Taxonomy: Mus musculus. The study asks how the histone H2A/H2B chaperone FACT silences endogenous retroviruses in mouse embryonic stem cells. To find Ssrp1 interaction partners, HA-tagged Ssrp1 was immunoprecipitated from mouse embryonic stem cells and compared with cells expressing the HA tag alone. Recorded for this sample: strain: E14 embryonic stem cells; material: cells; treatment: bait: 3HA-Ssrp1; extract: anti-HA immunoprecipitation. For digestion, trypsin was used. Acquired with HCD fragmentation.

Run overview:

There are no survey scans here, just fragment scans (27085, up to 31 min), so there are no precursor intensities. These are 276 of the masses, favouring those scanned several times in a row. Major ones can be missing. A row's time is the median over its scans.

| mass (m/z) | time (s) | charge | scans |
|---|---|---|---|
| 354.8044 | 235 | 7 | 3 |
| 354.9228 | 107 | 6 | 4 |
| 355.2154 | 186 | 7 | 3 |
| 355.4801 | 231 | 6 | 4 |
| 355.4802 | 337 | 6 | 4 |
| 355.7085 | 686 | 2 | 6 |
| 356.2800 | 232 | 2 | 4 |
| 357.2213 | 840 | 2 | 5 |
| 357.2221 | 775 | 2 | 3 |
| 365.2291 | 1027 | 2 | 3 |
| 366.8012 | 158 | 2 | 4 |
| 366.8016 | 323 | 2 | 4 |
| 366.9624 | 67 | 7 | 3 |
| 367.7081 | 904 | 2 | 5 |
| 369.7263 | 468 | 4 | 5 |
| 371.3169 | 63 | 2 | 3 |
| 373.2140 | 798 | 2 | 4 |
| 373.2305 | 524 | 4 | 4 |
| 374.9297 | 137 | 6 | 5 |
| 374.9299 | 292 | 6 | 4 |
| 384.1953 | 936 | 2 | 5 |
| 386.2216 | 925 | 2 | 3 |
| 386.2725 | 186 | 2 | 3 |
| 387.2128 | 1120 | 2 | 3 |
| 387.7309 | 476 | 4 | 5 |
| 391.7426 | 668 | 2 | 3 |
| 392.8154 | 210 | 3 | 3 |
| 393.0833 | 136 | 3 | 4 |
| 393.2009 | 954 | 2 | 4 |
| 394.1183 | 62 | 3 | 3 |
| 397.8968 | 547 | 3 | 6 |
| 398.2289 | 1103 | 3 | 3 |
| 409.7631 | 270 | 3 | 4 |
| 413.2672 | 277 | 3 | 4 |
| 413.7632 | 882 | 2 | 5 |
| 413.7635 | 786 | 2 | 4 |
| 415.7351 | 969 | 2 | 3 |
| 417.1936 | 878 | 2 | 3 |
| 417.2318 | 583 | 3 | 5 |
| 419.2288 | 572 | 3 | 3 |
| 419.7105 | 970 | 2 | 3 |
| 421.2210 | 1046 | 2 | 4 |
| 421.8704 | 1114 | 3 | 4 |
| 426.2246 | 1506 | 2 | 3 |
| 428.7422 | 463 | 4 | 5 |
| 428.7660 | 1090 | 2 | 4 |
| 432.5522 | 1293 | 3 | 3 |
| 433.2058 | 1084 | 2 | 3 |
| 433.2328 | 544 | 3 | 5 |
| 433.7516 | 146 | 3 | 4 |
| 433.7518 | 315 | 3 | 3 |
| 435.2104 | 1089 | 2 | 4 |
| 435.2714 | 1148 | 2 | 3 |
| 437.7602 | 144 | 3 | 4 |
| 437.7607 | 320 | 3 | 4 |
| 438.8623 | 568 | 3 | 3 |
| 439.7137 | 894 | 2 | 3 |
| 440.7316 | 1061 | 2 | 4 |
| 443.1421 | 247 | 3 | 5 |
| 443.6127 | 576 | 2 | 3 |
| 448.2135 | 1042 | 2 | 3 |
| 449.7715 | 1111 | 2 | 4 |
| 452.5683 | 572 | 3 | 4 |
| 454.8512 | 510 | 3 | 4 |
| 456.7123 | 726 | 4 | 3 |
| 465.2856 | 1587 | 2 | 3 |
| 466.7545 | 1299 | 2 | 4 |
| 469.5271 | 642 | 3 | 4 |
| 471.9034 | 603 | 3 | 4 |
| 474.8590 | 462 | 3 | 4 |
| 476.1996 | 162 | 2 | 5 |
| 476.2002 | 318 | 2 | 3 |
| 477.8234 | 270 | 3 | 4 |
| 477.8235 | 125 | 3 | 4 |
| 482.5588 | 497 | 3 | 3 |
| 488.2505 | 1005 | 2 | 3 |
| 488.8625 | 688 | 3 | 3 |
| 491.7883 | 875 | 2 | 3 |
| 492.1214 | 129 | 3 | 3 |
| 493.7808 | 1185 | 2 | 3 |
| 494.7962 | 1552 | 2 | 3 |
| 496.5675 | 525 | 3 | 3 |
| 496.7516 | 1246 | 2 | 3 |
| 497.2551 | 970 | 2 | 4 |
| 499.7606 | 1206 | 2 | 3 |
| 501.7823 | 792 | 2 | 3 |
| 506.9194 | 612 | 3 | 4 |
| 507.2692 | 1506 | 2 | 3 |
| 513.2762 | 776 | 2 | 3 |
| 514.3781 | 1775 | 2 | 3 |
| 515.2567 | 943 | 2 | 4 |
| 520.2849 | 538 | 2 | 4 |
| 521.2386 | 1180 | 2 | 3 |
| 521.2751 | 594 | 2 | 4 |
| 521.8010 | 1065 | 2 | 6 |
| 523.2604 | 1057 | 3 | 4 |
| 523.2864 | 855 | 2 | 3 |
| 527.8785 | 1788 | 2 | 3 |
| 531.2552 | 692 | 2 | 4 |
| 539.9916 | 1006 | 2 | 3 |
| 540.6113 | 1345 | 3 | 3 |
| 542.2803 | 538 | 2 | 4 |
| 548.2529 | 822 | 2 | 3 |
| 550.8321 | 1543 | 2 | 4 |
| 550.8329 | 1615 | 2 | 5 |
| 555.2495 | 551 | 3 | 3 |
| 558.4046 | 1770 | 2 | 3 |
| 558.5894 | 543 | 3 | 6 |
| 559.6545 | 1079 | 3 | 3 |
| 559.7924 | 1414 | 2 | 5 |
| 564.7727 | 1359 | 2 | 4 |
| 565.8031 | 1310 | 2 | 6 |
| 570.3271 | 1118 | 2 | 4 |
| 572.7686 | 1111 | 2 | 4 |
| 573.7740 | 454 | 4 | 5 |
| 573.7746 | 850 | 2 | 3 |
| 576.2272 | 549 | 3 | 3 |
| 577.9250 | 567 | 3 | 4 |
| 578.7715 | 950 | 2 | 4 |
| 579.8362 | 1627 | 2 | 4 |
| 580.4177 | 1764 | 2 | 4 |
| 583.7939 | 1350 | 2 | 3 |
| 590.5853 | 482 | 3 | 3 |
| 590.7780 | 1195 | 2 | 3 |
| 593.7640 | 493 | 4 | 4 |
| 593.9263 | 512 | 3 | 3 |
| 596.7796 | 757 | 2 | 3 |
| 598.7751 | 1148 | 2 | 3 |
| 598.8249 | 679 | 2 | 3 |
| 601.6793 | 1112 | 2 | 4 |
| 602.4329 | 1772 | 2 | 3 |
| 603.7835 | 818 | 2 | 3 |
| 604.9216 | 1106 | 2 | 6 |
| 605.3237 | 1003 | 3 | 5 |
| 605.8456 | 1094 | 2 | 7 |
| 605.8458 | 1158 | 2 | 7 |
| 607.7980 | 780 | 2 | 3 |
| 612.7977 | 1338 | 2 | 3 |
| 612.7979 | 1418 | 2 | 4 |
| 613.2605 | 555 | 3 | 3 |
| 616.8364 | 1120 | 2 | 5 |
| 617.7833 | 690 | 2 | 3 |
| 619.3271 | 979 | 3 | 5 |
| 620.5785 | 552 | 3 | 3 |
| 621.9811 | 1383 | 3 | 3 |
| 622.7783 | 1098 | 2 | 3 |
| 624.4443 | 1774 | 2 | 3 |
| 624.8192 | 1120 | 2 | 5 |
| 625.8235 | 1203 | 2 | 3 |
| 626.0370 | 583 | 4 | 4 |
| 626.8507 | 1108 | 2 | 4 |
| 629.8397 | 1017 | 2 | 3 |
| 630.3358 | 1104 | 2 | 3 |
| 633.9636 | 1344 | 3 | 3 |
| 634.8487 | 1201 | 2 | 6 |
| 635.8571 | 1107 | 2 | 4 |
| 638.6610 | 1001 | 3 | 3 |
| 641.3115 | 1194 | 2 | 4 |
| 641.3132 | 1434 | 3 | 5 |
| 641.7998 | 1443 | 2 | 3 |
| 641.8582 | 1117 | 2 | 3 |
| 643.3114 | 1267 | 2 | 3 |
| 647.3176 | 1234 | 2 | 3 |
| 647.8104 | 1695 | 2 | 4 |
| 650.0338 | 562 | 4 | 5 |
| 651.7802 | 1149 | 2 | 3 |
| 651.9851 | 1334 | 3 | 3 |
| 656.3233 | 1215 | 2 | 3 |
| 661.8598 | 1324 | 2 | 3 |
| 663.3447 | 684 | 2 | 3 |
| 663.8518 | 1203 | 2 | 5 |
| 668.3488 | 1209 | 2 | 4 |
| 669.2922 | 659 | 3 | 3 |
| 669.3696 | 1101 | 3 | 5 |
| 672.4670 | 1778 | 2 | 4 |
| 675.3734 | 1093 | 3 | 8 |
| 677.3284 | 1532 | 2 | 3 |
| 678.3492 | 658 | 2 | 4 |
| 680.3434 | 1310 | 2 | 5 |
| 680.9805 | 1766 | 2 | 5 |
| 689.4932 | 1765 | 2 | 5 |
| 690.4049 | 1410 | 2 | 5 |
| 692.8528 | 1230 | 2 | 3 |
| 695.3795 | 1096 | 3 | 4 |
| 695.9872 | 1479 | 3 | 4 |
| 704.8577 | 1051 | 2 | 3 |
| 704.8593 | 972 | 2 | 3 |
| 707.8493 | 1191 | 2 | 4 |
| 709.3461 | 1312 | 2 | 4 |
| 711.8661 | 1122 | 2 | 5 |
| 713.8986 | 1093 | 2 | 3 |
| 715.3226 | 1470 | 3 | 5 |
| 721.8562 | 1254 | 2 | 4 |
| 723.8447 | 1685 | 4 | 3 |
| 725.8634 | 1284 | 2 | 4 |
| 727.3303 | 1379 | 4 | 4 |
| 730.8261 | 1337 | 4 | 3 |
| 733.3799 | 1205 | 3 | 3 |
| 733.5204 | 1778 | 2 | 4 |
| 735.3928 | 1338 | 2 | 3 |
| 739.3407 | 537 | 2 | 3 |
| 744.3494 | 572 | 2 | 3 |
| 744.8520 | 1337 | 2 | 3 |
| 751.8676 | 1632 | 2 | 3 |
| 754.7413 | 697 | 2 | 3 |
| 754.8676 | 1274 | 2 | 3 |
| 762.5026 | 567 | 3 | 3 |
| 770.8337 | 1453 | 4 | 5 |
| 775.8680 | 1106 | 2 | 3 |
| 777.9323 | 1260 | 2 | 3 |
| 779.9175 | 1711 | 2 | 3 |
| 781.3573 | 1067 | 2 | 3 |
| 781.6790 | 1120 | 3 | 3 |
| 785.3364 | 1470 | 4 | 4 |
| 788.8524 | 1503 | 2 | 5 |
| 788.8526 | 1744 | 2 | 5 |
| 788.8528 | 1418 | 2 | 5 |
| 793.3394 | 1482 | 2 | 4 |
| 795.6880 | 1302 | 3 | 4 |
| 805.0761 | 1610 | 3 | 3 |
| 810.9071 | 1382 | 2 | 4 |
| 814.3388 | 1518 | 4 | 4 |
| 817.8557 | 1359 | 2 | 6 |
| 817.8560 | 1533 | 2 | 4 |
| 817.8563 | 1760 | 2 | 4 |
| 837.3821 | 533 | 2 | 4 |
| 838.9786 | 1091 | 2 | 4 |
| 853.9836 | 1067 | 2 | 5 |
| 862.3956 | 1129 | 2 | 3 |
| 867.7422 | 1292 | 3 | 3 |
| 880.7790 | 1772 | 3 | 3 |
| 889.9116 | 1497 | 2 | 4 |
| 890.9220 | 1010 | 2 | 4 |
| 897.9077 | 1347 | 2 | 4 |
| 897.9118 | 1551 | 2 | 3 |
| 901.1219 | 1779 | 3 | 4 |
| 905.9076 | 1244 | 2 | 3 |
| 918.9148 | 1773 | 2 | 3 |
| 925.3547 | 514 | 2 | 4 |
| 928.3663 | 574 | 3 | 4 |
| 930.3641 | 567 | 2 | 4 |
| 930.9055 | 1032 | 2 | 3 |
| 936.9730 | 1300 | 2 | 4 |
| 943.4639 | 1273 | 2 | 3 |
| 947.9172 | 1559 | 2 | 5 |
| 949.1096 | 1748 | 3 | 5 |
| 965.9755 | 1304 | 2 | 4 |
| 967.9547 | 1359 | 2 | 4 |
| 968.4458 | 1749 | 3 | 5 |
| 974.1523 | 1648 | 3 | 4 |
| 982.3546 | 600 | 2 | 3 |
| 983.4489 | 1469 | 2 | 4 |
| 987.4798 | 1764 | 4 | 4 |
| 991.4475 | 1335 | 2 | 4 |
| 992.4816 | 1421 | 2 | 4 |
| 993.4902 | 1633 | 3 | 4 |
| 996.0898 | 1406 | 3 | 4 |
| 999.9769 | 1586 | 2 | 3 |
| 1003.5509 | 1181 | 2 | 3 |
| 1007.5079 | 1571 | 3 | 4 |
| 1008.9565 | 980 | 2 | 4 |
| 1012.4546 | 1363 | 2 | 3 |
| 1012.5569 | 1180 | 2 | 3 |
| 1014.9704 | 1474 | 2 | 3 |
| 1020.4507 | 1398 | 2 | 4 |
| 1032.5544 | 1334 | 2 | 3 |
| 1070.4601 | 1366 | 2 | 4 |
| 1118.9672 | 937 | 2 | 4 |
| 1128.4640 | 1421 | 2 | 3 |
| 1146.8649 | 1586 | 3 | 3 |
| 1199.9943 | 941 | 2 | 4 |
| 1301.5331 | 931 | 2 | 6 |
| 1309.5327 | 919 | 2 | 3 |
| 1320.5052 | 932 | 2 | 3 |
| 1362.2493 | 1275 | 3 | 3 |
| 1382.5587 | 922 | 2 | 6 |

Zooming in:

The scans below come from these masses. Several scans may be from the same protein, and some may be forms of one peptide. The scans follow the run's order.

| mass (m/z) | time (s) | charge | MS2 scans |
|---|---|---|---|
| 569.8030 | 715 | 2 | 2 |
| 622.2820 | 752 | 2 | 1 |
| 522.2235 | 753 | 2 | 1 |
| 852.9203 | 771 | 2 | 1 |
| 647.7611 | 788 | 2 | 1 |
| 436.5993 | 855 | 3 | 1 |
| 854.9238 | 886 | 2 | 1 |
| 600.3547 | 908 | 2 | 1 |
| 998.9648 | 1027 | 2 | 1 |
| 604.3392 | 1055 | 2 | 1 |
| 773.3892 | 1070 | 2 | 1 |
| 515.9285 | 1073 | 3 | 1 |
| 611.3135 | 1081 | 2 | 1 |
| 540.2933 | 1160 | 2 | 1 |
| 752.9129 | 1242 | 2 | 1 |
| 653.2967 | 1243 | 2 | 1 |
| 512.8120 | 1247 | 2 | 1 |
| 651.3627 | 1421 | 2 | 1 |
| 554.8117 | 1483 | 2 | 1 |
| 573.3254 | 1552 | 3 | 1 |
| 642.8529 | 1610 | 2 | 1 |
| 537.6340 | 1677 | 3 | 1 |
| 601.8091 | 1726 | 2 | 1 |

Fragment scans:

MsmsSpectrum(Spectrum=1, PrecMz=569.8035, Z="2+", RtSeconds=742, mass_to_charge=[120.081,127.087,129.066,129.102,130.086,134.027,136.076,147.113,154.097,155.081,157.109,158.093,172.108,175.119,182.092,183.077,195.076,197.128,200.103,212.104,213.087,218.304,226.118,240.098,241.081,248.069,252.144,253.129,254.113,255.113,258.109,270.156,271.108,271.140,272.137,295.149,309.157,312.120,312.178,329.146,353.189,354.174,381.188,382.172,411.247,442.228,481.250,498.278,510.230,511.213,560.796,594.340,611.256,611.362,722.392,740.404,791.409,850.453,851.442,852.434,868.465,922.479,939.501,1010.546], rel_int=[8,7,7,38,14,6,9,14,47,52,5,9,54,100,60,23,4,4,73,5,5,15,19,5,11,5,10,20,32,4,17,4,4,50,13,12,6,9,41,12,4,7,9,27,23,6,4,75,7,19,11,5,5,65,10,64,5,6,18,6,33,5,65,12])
Ranking:
1. QAAQELSVHR [confident, 99%]
Interpreted peaks:
m/z 175.119: y1
m/z 312.178: y2
m/z 411.247: y3
m/z 498.278: y4
m/z 611.362: y5
m/z 740.404: y6
m/z 868.465: y7
m/z 939.501: y8
m/z 1010.546: y9
m/z 200.103: b2
m/z 271.140: b3
m/z 157.109: y1-18
m/z 158.093: y1-17
m/z 295.149: y2-17
m/z 481.250: y4-17
m/z 594.340: y5-17
m/z 722.392: y6-18
m/z 850.453: y7-18
m/z 851.442: y7-17
m/z 922.479: y8-17
m/z 182.092: b2-18
m/z 183.077: b2-17
m/z 253.129: b3-18
m/z 254.113: b3-17
m/z 381.188: b4-18
m/z 382.172: b4-17
m/z 510.230: b5-18
m/z 511.213: b5-17
m/z 172.108: a2
m/z 560.796: parent-18(2+)
m/z 240.098: int. QE-18
m/z 258.109: int. QE
m/z 329.146: int. AQE
m/z 442.228: int. AQEL

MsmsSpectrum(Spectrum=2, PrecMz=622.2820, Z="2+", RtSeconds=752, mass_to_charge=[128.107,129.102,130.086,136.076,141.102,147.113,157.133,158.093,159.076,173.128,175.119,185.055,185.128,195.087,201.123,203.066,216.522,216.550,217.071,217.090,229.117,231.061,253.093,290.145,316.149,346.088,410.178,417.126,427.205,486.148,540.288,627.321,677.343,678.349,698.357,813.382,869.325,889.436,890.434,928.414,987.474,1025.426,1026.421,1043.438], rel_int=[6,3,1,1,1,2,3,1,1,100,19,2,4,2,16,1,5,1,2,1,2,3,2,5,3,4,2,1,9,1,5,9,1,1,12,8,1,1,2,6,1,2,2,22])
Ranking:
1. SIDDDASIHDR [confident, 99%]
Interpreted peaks:
m/z 175.119: y1
m/z 290.145: y2
m/z 427.205: y3
m/z 540.288: y4
m/z 627.321: y5
m/z 698.357: y6
m/z 813.382: y7
m/z 928.414: y8
m/z 1043.438: y9
m/z 201.123: b2
m/z 316.149: b3
m/z 158.093: y1-17
m/z 410.178: y3-17
m/z 1025.426: y9-18
m/z 173.128: a2
m/z 159.076: int. AS
m/z 203.066: int. DD-28
m/z 229.117: int. ID
m/z 231.061: int. DD
m/z 253.093: int. HD
m/z 346.088: int. DDD
m/z 417.126: int. DDDA
m/z 1026.421: y9-18 isotope

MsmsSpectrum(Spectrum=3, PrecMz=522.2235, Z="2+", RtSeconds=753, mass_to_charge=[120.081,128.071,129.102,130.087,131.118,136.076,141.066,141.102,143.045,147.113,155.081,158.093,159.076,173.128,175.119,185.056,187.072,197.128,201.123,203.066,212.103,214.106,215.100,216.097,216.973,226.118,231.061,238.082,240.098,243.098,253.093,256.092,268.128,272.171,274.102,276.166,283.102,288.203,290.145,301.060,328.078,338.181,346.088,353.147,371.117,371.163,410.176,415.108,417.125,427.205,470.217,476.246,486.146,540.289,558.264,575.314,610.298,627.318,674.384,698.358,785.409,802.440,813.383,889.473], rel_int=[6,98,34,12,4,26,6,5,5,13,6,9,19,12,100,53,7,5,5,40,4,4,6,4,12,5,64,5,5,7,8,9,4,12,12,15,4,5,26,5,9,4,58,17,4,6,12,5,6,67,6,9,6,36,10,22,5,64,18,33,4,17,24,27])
Compared with scan 2, this peptide measures about 200.12 Da lighter. Shared peaks include that scan's y1, y2, y3, y4, y5, y6 and y7.
Ranking:
1. DDDASIHDR [confident, 99%]
Interpreted peaks:
m/z 175.119: y1
m/z 290.145: y2
m/z 427.205: y3
m/z 540.289: y4
m/z 627.318: y5
m/z 698.358: y6
m/z 813.383: y7
m/z 231.061: b2
m/z 346.088: b3
m/z 417.125: b4
m/z 158.093: y1-17
m/z 410.176: y3-17
m/z 610.298: y5-17
m/z 328.078: b3-18
m/z 486.146: b5-18
m/z 203.066: a2
m/z 141.066: int. AS-18
m/z 159.076: int. AS
m/z 173.128: int. SI-28
m/z 187.072: int. DA
m/z 201.123: int. SI
m/z 253.093: int. HD
m/z 256.092: int. DAS-18
m/z 274.102: int. DAS
m/z 338.181: int. SIH

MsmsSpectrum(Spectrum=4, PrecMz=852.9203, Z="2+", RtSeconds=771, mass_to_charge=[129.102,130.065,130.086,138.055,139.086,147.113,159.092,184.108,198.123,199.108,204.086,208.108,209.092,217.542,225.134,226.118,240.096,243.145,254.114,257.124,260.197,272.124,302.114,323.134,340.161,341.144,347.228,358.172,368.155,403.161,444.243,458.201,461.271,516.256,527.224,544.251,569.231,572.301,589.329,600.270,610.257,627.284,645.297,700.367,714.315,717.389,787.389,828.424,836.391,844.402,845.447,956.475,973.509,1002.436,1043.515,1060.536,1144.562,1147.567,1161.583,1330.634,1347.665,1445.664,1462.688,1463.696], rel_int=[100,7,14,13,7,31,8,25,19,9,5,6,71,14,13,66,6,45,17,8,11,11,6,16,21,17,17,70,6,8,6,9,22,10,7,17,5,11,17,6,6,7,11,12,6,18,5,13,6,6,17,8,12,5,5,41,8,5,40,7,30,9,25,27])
Ranking:
1. NKDWTSQQQQNSIK [confident, 99%]
Interpreted peaks:
m/z 147.113: y1
m/z 260.197: y2
m/z 347.228: y3
m/z 461.271: y4
m/z 589.329: y5
m/z 717.389: y6
m/z 845.447: y7
m/z 973.509: y8
m/z 1060.536: y9
m/z 1161.583: y10
m/z 1347.665: y11
m/z 1462.688: y12
m/z 243.145: b2
m/z 358.172: b3
m/z 544.251: b4
m/z 645.297: b5
m/z 129.102: y1-18
m/z 130.086: y1-17
m/z 444.243: y4-17
m/z 572.301: y5-17
m/z 700.367: y6-17
m/z 828.424: y7-17
m/z 956.475: y8-17
m/z 1043.515: y9-17
m/z 1144.562: y10-17
m/z 1330.634: y11-17
m/z 787.389: y13-17(2+)
m/z 225.134: b2-18
m/z 226.118: b2-17
m/z 340.161: b3-18
m/z 341.144: b3-17
m/z 527.224: b4-17
m/z 627.284: b5-18
m/z 714.315: b6-18
m/z 516.256: a4
m/z 844.402: parent-17(2+)
m/z 257.124: int. QQ
m/z 302.114: int. DW
m/z 403.161: int. DWT
m/z 458.201: int. QQNS
m/z 159.092: Imm-W
m/z 1463.696: y12 isotope

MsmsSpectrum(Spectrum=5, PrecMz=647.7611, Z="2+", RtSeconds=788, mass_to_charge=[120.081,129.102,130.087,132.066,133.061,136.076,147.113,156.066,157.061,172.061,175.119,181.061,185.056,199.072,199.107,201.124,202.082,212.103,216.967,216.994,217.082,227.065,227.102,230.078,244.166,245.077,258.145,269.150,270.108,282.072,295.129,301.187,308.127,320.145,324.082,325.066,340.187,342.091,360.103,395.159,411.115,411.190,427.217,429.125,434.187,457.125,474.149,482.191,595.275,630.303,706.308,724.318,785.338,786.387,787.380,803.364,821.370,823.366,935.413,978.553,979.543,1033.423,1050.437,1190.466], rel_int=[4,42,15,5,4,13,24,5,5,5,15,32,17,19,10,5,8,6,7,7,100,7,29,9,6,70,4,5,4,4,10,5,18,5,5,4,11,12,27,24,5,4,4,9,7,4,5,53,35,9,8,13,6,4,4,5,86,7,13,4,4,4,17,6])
Ranking:
1. DEDNPELSSC[+58.0055]K [probable, 90%]
Interpreted peaks:
m/z 147.113: y1
m/z 308.127: y2
m/z 395.159: y3
m/z 482.191: y4
m/z 595.275: y5
m/z 724.318: y6
m/z 821.370: y7
m/z 411.190: y7(2+)
m/z 935.413: y8
m/z 1050.437: y9
m/z 245.077: b2
m/z 360.103: b3
m/z 474.149: b4
m/z 129.102: y1-18
m/z 130.087: y1-17
m/z 706.308: y6-18
m/z 803.364: y7-18
m/z 1033.423: y9-17
m/z 227.065: b2-18
m/z 342.091: b3-18
m/z 217.082: a2
m/z 199.107: int. PE-28
m/z 201.124: int. LS
m/z 202.082: int. DN-28
m/z 212.103: int. NP
m/z 227.102: int. PE
m/z 230.078: int. DN
m/z 340.187: int. PEL
m/z 427.217: int. PELS

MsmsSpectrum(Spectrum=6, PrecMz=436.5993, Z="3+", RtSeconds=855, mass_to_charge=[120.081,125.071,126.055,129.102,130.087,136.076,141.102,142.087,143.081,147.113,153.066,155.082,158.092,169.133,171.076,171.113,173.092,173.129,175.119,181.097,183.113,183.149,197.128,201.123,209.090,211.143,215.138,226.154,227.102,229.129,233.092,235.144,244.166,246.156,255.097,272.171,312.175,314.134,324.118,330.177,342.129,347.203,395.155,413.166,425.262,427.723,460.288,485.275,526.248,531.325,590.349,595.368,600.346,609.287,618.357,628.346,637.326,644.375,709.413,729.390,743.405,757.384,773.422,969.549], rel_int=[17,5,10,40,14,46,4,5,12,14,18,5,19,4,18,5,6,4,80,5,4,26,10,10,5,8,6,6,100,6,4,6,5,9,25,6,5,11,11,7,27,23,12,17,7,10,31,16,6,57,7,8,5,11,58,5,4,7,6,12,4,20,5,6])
Ranking:
1. KPLPTETLRPR [probable, 90%]
Interpreted peaks:
m/z 175.119: y1
m/z 272.171: y2
m/z 969.549: y8
m/z 485.275: y8(2+)
m/z 590.349: y10(2+)
m/z 226.154: b2
m/z 158.092: y1-17

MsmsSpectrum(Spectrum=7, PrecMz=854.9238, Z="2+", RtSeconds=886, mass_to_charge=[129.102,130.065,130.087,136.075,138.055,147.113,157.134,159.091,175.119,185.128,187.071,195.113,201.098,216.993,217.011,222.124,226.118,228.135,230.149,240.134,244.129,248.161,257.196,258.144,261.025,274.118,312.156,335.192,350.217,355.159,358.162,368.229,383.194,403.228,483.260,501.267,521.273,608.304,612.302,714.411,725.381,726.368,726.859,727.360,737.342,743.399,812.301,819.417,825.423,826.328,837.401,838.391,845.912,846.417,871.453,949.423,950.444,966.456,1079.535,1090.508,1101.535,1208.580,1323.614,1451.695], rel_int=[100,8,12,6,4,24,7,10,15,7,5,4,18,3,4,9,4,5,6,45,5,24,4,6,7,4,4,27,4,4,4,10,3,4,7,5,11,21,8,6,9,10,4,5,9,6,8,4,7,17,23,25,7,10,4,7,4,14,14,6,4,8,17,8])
Ranking:
1. EKKDELQTESWSTK [confident, 99%]
Interpreted peaks:
m/z 147.113: y1
m/z 248.161: y2
m/z 335.192: y3
m/z 521.273: y4
m/z 608.304: y5
m/z 737.342: y6
m/z 838.391: y7
m/z 966.456: y8
m/z 1079.535: y9
m/z 1208.580: y10
m/z 1323.614: y11
m/z 1451.695: y12
m/z 258.144: b2
m/z 501.267: b4
m/z 743.399: b6
m/z 871.453: b7
m/z 1101.535: b9
m/z 129.102: y1-18
m/z 130.087: y1-17
m/z 949.423: y8-17
m/z 240.134: b2-18
m/z 368.229: b3-18
m/z 483.260: b4-18
m/z 612.302: b5-18
m/z 725.381: b6-18
m/z 230.149: a2
m/z 845.912: parent-18(2+)
m/z 846.417: parent-17(2+)
m/z 244.129: int. KD
m/z 257.196: int. KK
m/z 274.118: int. SW
m/z 358.162: int. DEL
m/z 159.091: Imm-W

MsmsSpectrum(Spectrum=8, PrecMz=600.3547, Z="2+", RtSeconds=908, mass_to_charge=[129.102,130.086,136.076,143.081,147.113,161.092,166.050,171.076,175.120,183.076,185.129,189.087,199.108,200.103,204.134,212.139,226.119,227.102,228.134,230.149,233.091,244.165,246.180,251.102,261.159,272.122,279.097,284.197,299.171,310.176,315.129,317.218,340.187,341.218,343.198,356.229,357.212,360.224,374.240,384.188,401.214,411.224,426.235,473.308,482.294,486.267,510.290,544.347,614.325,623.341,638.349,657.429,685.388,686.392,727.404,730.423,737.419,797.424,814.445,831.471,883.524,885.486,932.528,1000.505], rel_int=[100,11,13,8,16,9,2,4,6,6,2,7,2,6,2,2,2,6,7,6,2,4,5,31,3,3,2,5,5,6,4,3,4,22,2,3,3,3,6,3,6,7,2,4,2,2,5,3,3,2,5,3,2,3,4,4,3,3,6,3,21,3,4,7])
Ranking:
1. STKPELAVQVK [confident, 99%]
Interpreted peaks:
m/z 147.113: y1
m/z 246.180: y2
m/z 374.240: y3
m/z 473.308: y4
m/z 544.347: y5
m/z 657.429: y6
m/z 883.524: y8
m/z 189.087: b2
m/z 727.404: b7
m/z 129.102: y1-18
m/z 130.086: y1-17
m/z 356.229: y3-18
m/z 357.212: y3-17
m/z 171.076: b2-18
m/z 299.171: b3-18
m/z 638.349: b6-18
m/z 161.092: a2
m/z 284.197: int. LAV
m/z 340.187: int. PEL
m/z 411.224: int. PELA
m/z 510.290: int. PELAV
Further peaks fit a co-eluting peptide: AQDASLNVPER (2+), giving y1 175.120, b2 200.103, b3 315.129, y3 401.214, y5 614.325, y7 814.445, y9 1000.505

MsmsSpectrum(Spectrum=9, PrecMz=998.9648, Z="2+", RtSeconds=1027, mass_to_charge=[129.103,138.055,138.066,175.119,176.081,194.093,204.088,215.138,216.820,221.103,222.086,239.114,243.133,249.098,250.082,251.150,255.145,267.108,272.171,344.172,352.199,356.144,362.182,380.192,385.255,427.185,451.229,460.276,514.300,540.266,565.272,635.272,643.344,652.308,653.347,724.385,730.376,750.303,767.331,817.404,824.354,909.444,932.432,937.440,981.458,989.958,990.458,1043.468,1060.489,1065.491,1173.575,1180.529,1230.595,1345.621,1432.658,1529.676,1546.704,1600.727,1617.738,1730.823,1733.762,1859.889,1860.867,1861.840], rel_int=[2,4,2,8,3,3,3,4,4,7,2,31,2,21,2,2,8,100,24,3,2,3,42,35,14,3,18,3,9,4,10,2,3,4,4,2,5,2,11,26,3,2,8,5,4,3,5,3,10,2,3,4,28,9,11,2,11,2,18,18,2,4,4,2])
Ranking:
1. HEIANSDGLQDSSEELPR [confident, 99%]
Interpreted peaks:
m/z 175.119: y1
m/z 272.171: y2
m/z 385.255: y3
m/z 514.300: y4
m/z 643.344: y5
m/z 730.376: y6
m/z 817.404: y7
m/z 932.432: y8
m/z 1060.489: y9
m/z 1173.575: y10
m/z 1230.595: y11
m/z 1345.621: y12
m/z 1432.658: y13
m/z 1546.704: y14
m/z 1617.738: y15
m/z 1730.823: y16
m/z 267.108: b2
m/z 380.192: b3
m/z 451.229: b4
m/z 565.272: b5
m/z 652.308: b6
m/z 767.331: b7
m/z 824.354: b8
m/z 937.440: b9
m/z 1065.491: b10
m/z 1180.529: b11
m/z 255.145: y2-17
m/z 1043.468: y9-17
m/z 1529.676: y14-17
m/z 249.098: b2-18
m/z 362.182: b3-18
m/z 635.272: b6-17
m/z 750.303: b7-17
m/z 239.114: a2
m/z 352.199: a3
m/z 909.444: a9
m/z 989.958: parent-18(2+)
m/z 990.458: parent-17(2+)
m/z 215.138: int. EI-28
m/z 243.133: int. EI

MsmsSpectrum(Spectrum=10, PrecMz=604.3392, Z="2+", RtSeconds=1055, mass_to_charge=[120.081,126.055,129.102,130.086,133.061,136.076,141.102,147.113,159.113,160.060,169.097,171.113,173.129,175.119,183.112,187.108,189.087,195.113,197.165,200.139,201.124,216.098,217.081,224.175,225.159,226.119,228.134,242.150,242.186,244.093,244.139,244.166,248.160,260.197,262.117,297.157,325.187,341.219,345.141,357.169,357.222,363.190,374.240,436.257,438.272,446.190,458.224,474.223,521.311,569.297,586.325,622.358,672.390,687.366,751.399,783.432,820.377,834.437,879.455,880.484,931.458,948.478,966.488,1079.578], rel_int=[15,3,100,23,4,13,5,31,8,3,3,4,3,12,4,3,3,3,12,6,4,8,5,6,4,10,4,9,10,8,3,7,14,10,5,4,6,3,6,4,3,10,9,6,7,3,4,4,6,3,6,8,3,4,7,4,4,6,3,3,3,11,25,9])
Ranking:
1. KLSQETFNIK [confident, 99%]
Interpreted peaks:
m/z 147.113: y1
m/z 260.197: y2
m/z 374.240: y3
m/z 521.311: y4
m/z 622.358: y5
m/z 751.399: y6
m/z 879.455: y7
m/z 966.488: y8
m/z 1079.578: y9
m/z 242.186: b2
m/z 586.325: b5
m/z 687.366: b6
m/z 834.437: b7
m/z 948.478: b8
m/z 129.102: y1-18
m/z 130.086: y1-17
m/z 224.175: b2-18
m/z 225.159: b2-17
m/z 569.297: b5-17
m/z 931.458: b8-17
m/z 345.141: int. SQE
m/z 446.190: int. SQET
m/z 458.224: int. LSQE
m/z 120.081: Imm-F

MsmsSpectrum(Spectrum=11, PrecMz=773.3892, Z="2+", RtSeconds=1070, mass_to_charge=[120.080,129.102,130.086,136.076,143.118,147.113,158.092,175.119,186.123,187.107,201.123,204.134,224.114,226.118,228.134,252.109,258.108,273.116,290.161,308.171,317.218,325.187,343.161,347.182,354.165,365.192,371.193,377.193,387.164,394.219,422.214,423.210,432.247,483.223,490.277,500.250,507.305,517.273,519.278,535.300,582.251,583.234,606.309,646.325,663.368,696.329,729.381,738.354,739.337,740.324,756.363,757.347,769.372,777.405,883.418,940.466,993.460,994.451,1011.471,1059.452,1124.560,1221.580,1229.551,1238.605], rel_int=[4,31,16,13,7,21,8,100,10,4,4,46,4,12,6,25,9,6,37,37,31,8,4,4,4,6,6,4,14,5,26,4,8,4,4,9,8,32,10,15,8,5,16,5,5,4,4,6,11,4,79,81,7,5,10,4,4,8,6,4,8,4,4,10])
Ranking:
1. GLHNLQNYSSDLGK [confident, 99%]
Interpreted peaks:
m/z 147.113: y1
m/z 204.134: y2
m/z 317.218: y3
m/z 432.247: y4
m/z 519.278: y5
m/z 606.309: y6
m/z 769.372: y7
m/z 883.418: y8
m/z 1011.471: y9
m/z 1124.560: y10
m/z 1238.605: y11
m/z 308.171: b3
m/z 422.214: b4
m/z 535.300: b5
m/z 777.405: b7
m/z 940.466: b8
m/z 1229.551: b11
m/z 129.102: y1-18
m/z 130.086: y1-17
m/z 186.123: y2-18
m/z 187.107: y2-17
m/z 993.460: y9-18
m/z 994.451: y9-17
m/z 1221.580: y11-17
m/z 290.161: b3-18
m/z 646.325: b6-17
m/z 143.118: a2
m/z 394.219: a4
m/z 507.305: a5
m/z 224.114: int. HN-28
m/z 228.134: int. NL
m/z 252.109: int. HN
m/z 365.192: int. LHN
m/z 136.076: Imm-Y

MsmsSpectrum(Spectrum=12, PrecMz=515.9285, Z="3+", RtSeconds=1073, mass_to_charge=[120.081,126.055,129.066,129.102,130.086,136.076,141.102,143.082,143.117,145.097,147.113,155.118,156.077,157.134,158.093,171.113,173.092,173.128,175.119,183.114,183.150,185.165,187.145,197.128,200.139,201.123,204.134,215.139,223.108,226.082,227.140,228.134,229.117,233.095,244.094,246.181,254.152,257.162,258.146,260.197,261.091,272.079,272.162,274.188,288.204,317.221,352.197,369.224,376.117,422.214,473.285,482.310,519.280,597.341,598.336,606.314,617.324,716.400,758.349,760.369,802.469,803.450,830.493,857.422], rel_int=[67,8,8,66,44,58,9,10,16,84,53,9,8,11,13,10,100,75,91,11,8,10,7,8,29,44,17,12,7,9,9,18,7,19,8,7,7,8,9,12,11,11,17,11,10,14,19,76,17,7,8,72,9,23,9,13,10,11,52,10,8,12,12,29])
Same neutral mass as scan 11, at another charge and at about the same time. Recurring here: that scan's b4, y1, y2, y3, y5 and y6.
Ranking:
1. GLHNLQNYSSDLGK [confident, 99%]
Interpreted peaks:
m/z 147.113: y1
m/z 204.134: y2
m/z 317.221: y3
m/z 519.280: y5
m/z 606.314: y6
m/z 171.113: b2
m/z 422.214: b4
m/z 129.102: y1-18
m/z 130.086: y1-17
m/z 760.369: b7-17
m/z 143.117: a2
m/z 136.076: Imm-Y

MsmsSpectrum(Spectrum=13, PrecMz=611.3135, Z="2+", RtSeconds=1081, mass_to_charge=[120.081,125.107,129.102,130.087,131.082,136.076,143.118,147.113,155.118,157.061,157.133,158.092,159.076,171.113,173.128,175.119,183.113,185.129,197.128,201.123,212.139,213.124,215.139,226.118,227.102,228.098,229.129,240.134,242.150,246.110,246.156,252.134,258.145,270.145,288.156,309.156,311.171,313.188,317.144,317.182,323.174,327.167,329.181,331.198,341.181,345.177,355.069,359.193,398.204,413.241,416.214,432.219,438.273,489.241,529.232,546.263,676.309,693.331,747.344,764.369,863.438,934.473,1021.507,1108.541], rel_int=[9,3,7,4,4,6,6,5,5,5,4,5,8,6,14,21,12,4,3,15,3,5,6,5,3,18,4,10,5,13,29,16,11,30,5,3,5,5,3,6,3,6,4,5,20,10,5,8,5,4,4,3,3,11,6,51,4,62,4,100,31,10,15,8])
Ranking:
1. LSSAVAFGGGEAR [confident, 99%]
Interpreted peaks:
m/z 175.119: y1
m/z 246.156: y2
m/z 432.219: y4
m/z 489.241: y5
m/z 546.263: y6
m/z 693.331: y7
m/z 764.369: y8
m/z 863.438: y9
m/z 934.473: y10
m/z 1021.507: y11
m/z 1108.541: y12
m/z 201.123: b2
m/z 288.156: b3
m/z 359.193: b4
m/z 158.092: y1-17
m/z 229.129: y2-17
m/z 529.232: y6-17
m/z 676.309: y7-17
m/z 747.344: y8-17
m/z 183.113: b2-18
m/z 270.145: b3-18
m/z 341.181: b4-18
m/z 173.128: a2
m/z 331.198: a4
m/z 131.082: int. SA-28
m/z 143.118: int. AV-28
m/z 159.076: int. SA
m/z 171.113: int. AV
m/z 228.098: int. SSA-18
m/z 240.134: int. SAV-18
m/z 242.150: int. AVA
m/z 246.110: int. SSA
m/z 258.145: int. SAV
m/z 329.181: int. SAVA
m/z 345.177: int. SSAV
m/z 120.081: Imm-F

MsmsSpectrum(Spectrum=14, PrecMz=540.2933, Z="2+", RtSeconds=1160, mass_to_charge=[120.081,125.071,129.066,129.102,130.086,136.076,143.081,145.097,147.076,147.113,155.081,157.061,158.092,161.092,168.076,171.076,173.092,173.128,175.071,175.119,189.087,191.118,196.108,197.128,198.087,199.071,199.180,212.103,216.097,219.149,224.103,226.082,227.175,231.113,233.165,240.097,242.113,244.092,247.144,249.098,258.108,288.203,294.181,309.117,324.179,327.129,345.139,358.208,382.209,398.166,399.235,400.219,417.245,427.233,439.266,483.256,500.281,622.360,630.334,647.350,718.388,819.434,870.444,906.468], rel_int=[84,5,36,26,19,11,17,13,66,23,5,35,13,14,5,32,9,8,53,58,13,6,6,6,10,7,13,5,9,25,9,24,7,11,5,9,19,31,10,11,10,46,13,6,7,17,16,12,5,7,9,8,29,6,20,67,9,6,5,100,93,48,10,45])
Ranking:
1. LSQETFNIK [probable, 85%]
2. another sequence or form [unlikely, 15%]
Interpreted peaks:
m/z 147.113: y1
m/z 622.360: y5
m/z 129.102: y1-18
m/z 130.086: y1-17
m/z 173.128: a2
m/z 120.081: Imm-F

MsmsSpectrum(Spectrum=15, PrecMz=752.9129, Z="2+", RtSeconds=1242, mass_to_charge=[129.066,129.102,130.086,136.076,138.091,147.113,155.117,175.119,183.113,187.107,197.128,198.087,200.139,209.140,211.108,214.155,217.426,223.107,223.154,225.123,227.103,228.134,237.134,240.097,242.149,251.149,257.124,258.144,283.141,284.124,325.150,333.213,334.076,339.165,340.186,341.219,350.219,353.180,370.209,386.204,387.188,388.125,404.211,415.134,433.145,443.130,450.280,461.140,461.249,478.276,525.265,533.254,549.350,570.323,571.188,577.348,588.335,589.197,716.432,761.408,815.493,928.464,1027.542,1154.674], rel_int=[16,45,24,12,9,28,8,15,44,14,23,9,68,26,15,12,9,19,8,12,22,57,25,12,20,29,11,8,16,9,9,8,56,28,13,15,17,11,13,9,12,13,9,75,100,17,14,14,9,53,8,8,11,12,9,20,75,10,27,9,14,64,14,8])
Ranking:
1. NILHVPANLEQEK [confident, 99%]
Interpreted peaks:
m/z 147.113: y1
m/z 404.211: y3
m/z 533.254: y4
m/z 928.464: y8
m/z 1027.542: y9
m/z 228.134: b2
m/z 341.219: b3
m/z 478.276: b4
m/z 577.348: b5
m/z 129.102: y1-18
m/z 130.086: y1-17
m/z 258.144: y2-18
m/z 386.204: y3-18
m/z 387.188: y3-17
m/z 211.108: b2-17
m/z 461.249: b4-17
m/z 200.139: a2
m/z 450.280: a4
m/z 549.350: a5
m/z 283.141: int. PAN
m/z 350.219: int. LHV
m/z 525.265: int. PANLE

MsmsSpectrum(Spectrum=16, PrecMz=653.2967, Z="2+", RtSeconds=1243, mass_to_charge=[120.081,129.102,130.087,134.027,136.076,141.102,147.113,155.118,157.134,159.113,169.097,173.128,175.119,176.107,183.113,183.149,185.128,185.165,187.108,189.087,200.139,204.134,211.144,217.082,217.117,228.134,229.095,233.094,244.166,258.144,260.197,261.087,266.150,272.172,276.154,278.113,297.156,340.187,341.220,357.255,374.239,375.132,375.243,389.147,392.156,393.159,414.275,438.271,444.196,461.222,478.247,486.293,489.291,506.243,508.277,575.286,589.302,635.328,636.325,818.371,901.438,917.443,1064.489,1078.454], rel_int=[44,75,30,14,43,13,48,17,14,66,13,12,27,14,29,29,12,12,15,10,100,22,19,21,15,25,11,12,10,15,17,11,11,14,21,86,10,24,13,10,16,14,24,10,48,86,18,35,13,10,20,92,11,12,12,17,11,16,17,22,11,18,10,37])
Ranking:
1. NLC[+58.0055]VNEC[+58.0055]GPLK [probable, 90%]
Interpreted peaks:
m/z 147.113: y1
m/z 260.197: y2
m/z 414.275: y4
m/z 575.286: y5
m/z 818.371: y7
m/z 917.443: y8
m/z 1078.454: y9
m/z 228.134: b2
m/z 389.147: b3
m/z 129.102: y1-18
m/z 130.087: y1-17
m/z 200.139: a2
m/z 375.132: int. C[+58.0055]VN

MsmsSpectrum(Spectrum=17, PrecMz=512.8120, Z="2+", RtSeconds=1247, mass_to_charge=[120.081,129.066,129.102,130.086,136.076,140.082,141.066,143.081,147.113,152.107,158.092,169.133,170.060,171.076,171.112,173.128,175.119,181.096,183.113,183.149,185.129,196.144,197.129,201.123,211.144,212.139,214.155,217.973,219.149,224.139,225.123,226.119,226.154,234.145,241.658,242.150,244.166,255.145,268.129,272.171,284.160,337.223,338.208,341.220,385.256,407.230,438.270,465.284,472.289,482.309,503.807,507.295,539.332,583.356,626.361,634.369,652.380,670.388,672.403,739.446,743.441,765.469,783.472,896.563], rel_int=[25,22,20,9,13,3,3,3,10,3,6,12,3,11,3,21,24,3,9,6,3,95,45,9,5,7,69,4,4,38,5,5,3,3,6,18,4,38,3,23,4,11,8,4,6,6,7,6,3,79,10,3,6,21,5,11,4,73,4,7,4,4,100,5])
Ranking:
1. QILSTPLPR [confident, 99%]
Interpreted peaks:
m/z 175.119: y1
m/z 272.171: y2
m/z 385.256: y3
m/z 482.309: y4
m/z 241.658: y4(2+)
m/z 583.356: y5
m/z 670.388: y6
m/z 783.472: y7
m/z 896.563: y8
m/z 242.150: b2
m/z 158.092: y1-17
m/z 255.145: y2-17
m/z 465.284: y4-17
m/z 652.380: y6-18
m/z 765.469: y7-18
m/z 224.139: b2-18
m/z 225.123: b2-17
m/z 337.223: b3-18
m/z 338.208: b3-17
m/z 214.155: a2
m/z 503.807: parent-18(2+)
m/z 173.128: int. LS-28
m/z 183.113: int. LS-18
m/z 183.149: int. PL-28
m/z 201.123: int. LS
m/z 211.144: int. PL

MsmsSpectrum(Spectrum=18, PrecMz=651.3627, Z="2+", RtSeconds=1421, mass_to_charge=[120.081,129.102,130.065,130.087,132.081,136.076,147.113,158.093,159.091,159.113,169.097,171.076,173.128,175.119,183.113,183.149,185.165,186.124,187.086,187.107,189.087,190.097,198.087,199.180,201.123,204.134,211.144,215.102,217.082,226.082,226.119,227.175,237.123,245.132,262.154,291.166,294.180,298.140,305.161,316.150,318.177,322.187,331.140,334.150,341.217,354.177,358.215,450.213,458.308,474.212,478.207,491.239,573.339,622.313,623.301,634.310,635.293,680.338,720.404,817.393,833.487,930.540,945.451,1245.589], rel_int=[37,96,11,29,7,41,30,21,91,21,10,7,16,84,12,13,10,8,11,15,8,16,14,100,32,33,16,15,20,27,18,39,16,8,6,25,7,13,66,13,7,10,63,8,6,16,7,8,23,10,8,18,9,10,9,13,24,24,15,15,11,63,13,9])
Ranking:
1. QDKPLFDAVIR [confident, 99%]
Interpreted peaks:
m/z 175.119: y1
m/z 458.308: y4
m/z 573.339: y5
m/z 720.404: y6
m/z 833.487: y7
m/z 930.540: y8
m/z 158.093: y1-17
m/z 226.082: b2-18
m/z 354.177: b3-18
m/z 358.215: int. PLF
m/z 120.081: Imm-F
Further peaks fit a co-eluting peptide: IIVDTYGGWGAHGGGAFSGK (3+), giving y1 147.113, y2 204.134, b2 227.175, y3 291.166, y8 680.338, y9 817.393, y11 945.451

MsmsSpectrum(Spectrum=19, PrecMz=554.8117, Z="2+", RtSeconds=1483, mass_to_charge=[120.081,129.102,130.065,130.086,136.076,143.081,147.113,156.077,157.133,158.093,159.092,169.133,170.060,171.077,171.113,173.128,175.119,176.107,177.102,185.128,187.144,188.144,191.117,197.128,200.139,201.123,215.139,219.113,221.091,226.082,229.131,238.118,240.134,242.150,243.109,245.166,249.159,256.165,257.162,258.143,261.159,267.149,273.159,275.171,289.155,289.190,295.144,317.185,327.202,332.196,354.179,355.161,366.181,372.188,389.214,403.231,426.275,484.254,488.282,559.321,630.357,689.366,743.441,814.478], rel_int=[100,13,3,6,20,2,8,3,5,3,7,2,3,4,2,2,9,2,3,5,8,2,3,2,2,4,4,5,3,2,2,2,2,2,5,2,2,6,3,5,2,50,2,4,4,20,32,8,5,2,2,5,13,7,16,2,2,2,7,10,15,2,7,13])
Ranking:
1. FFALAAVNQK [confident, 99%]
Interpreted peaks:
m/z 147.113: y1
m/z 275.171: y2
m/z 389.214: y3
m/z 488.282: y4
m/z 559.321: y5
m/z 630.357: y6
m/z 743.441: y7
m/z 814.478: y8
m/z 295.144: b2
m/z 366.181: b3
m/z 129.102: y1-18
m/z 130.086: y1-17
m/z 257.162: y2-18
m/z 258.143: y2-17
m/z 372.188: y3-17
m/z 267.149: a2
m/z 143.081: int. AA
m/z 157.133: int. AL-28
m/z 171.113: int. AV
m/z 185.128: int. AL
m/z 191.117: int. FA-28
m/z 219.113: int. FA
m/z 242.150: int. AAV
m/z 243.109: int. NQ
m/z 256.165: int. ALA
m/z 327.202: int. ALAA
m/z 332.196: int. FAL
m/z 403.231: int. FALA
m/z 120.081: Imm-F

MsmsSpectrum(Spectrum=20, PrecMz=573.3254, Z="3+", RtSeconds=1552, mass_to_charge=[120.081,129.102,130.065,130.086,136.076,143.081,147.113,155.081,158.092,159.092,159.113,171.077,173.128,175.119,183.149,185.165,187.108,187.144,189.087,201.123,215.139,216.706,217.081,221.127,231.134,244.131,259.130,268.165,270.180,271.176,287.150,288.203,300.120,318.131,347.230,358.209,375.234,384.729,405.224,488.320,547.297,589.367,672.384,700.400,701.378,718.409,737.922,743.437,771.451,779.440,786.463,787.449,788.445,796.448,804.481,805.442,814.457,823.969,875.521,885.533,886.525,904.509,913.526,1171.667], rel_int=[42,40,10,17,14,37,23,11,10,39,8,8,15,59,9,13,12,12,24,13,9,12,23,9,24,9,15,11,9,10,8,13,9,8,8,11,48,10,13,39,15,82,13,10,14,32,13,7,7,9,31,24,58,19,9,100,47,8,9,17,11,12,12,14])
Ranking:
1. AATFRPGLVSETLSIR [confident, 99%]
Interpreted peaks:
m/z 175.119: y1
m/z 288.203: y2
m/z 375.234: y3
m/z 488.320: y4
m/z 589.367: y5
m/z 718.409: y6
m/z 805.442: y7
m/z 904.509: y8
m/z 1171.667: y11
m/z 737.922: y13(2+)
m/z 788.445: y14(2+)
m/z 823.969: y15(2+)
m/z 143.081: b2
m/z 244.131: b3
m/z 547.297: b5
m/z 701.378: b7
m/z 814.457: b8
m/z 913.526: b9
m/z 158.092: y1-17
m/z 271.176: y2-17
m/z 358.209: y3-17
m/z 700.400: y6-18
m/z 779.440: y14-18(2+)
m/z 796.448: b8-18
m/z 786.463: a8
m/z 885.533: a9
m/z 155.081: int. PG
m/z 159.113: int. VS-28
m/z 173.128: int. LS-28
m/z 187.108: int. VS
m/z 187.144: int. TL-28
m/z 189.087: int. SE-28
m/z 201.123: int. LS
m/z 215.139: int. TL
m/z 217.081: int. SE
m/z 268.165: int. PGL
m/z 270.180: int. GLV
m/z 300.120: int. SET-18
m/z 318.131: int. SET
m/z 405.224: int. TFR
m/z 120.081: Imm-F

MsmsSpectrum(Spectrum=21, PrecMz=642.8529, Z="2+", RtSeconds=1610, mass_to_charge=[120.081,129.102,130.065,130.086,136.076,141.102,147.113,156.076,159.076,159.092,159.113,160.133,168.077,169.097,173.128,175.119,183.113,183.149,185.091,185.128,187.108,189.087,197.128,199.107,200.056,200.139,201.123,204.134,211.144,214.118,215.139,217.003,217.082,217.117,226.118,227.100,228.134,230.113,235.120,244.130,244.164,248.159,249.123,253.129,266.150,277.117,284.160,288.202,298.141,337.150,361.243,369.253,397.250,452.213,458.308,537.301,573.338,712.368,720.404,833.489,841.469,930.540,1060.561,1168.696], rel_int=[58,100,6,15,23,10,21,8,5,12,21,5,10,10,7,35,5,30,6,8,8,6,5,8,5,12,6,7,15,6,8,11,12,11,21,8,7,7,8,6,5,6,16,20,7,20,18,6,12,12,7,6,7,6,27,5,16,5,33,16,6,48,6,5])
Against scan 18, this peptide measures about 17.02 Da lighter. The peaks in common include that scan's y1, y4, y5, y6, y7 and y8.
Ranking:
1. [Gln->pyro-Glu]-QDKPLFDAVIR [confident, 99%]
Interpreted peaks:
m/z 175.119: y1
m/z 288.202: y2
m/z 458.308: y4
m/z 573.338: y5
m/z 720.404: y6
m/z 833.489: y7
m/z 930.540: y8
m/z 452.213: b4
m/z 712.368: b6
m/z 337.150: b3-18
m/z 120.081: Imm-F

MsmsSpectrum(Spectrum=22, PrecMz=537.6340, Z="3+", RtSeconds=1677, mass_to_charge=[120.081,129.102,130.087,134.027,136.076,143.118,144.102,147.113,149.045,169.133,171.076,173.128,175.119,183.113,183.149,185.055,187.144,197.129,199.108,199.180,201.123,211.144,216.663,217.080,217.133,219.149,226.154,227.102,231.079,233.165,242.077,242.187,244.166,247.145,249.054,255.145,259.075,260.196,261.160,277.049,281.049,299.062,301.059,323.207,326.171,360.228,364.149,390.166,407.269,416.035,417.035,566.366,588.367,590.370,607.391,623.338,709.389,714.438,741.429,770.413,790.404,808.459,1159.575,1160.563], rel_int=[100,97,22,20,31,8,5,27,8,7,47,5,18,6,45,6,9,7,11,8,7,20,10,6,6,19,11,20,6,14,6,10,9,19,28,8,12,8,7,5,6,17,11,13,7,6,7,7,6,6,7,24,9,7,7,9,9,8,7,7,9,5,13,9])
Ranking:
1. PIIKPEYFSEFLK [probable, 95%]
Interpreted peaks:
m/z 147.113: y1
m/z 260.196: y2
m/z 407.269: y3
m/z 623.338: y5
m/z 770.413: y6
m/z 1159.575: y9
m/z 211.144: b2
m/z 129.102: y1-18
m/z 130.087: y1-17
m/z 242.187: y2-18
m/z 183.149: a2
m/z 364.149: int. FSE
m/z 390.166: int. PEY
m/z 120.081: Imm-F
m/z 136.076: Imm-Y

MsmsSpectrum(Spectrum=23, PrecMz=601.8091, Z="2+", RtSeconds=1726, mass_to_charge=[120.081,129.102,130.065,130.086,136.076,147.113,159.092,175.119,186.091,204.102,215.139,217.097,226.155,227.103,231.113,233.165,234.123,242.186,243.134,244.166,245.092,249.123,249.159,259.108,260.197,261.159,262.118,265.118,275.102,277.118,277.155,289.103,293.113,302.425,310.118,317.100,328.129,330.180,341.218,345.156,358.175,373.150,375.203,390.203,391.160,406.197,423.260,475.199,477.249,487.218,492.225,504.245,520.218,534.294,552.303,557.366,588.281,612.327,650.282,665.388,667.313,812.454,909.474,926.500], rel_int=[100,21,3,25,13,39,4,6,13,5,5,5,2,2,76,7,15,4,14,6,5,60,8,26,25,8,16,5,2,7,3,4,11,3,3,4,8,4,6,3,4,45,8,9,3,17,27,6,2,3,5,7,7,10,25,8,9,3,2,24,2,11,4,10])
Ranking:
1. EFNFLEYLK [confident, 99%]
Interpreted peaks:
m/z 147.113: y1
m/z 260.197: y2
m/z 423.260: y3
m/z 552.303: y4
m/z 665.388: y5
m/z 812.454: y6
m/z 926.500: y7
m/z 277.118: b2
m/z 391.160: b3
m/z 129.102: y1-18
m/z 130.086: y1-17
m/z 242.186: y2-18
m/z 534.294: y4-18
m/z 909.474: y7-17
m/z 259.108: b2-18
m/z 373.150: b3-18
m/z 520.218: b4-18
m/z 249.123: a2
m/z 215.139: int. LE-28
m/z 233.165: int. FL-28
m/z 234.123: int. FN-28
m/z 243.134: int. LE
m/z 249.159: int. YL-28
m/z 261.159: int. FL
m/z 262.118: int. FN
m/z 265.118: int. EY-28
m/z 275.102: int. EY-18
m/z 277.155: int. YL
m/z 293.113: int. EY
m/z 375.203: int. NFL
m/z 390.203: int. FLE
m/z 406.197: int. LEY
m/z 504.245: int. NFLE
m/z 120.081: Imm-F
m/z 136.076: Imm-Y

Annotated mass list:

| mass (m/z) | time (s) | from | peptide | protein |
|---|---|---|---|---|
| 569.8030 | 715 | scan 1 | QAAQELSVHR | Timeless |
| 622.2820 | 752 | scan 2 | SIDDDASIHDR | Timeless |
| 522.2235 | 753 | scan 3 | DDDASIHDR | Timeless |
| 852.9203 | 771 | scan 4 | NKDWTSQQQQNSIK | Nbn |
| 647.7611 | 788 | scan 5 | DEDNPELSSC[+58.0055]K | Nbn |
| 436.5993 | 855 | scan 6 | KPLPTETLRPR | Nbn |
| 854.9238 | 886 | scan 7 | EKKDELQTESWSTK | Nbn |
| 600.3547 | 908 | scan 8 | STKPELAVQVK | Nbn |
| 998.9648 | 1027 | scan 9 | HEIANSDGLQDSSEELPR | Nbn |
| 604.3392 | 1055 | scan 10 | KLSQETFNIK | Nbn |
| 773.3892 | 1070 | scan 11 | GLHNLQNYSSDLGK | Timeless |
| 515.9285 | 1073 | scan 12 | GLHNLQNYSSDLGK | Timeless |
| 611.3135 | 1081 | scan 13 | LSSAVAFGGGEAR | Nbn |
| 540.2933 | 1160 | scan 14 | LSQETFNIK | Nbn |
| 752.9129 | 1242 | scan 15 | NILHVPANLEQEK | Timeless |
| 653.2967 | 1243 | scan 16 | NLC[+58.0055]VNEC[+58.0055]GPLK | Nbn |
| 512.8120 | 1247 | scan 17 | QILSTPLPR | Timeless |
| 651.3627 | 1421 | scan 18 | QDKPLFDAVIR | Timeless |
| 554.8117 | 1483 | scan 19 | FFALAAVNQK | Timeless |
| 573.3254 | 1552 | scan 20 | AATFRPGLVSETLSIR | Timeless |
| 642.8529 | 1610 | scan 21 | [Gln->pyro-Glu]-QDKPLFDAVIR | Timeless |
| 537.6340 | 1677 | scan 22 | PIIKPEYFSEFLK | Nbn |
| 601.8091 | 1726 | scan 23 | EFNFLEYLK | Timeless |

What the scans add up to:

- Scans 1, 2, 3, 11, 12, 15, 17, 18, 19, 20, 21 and 23: 10 peptides of Protein timeless homolog (Timeless, Q9R1X4). These scans cover residues 74-84, 165-188, 300-313, 323-332, 391-406, 644-652, 682-690 and 771-780 of its 1197 residues.
- Scans 4, 5, 6, 7, 8, 9, 10, 13, 14, 16 and 22: 11 peptides of Nibrin (Nbn, Q9R207). These scans cover residues 170-182, 238-250, 396-405, 443-456, 469-479, 537-547, 567-577, 619-650 and 671-681 of its 751 residues.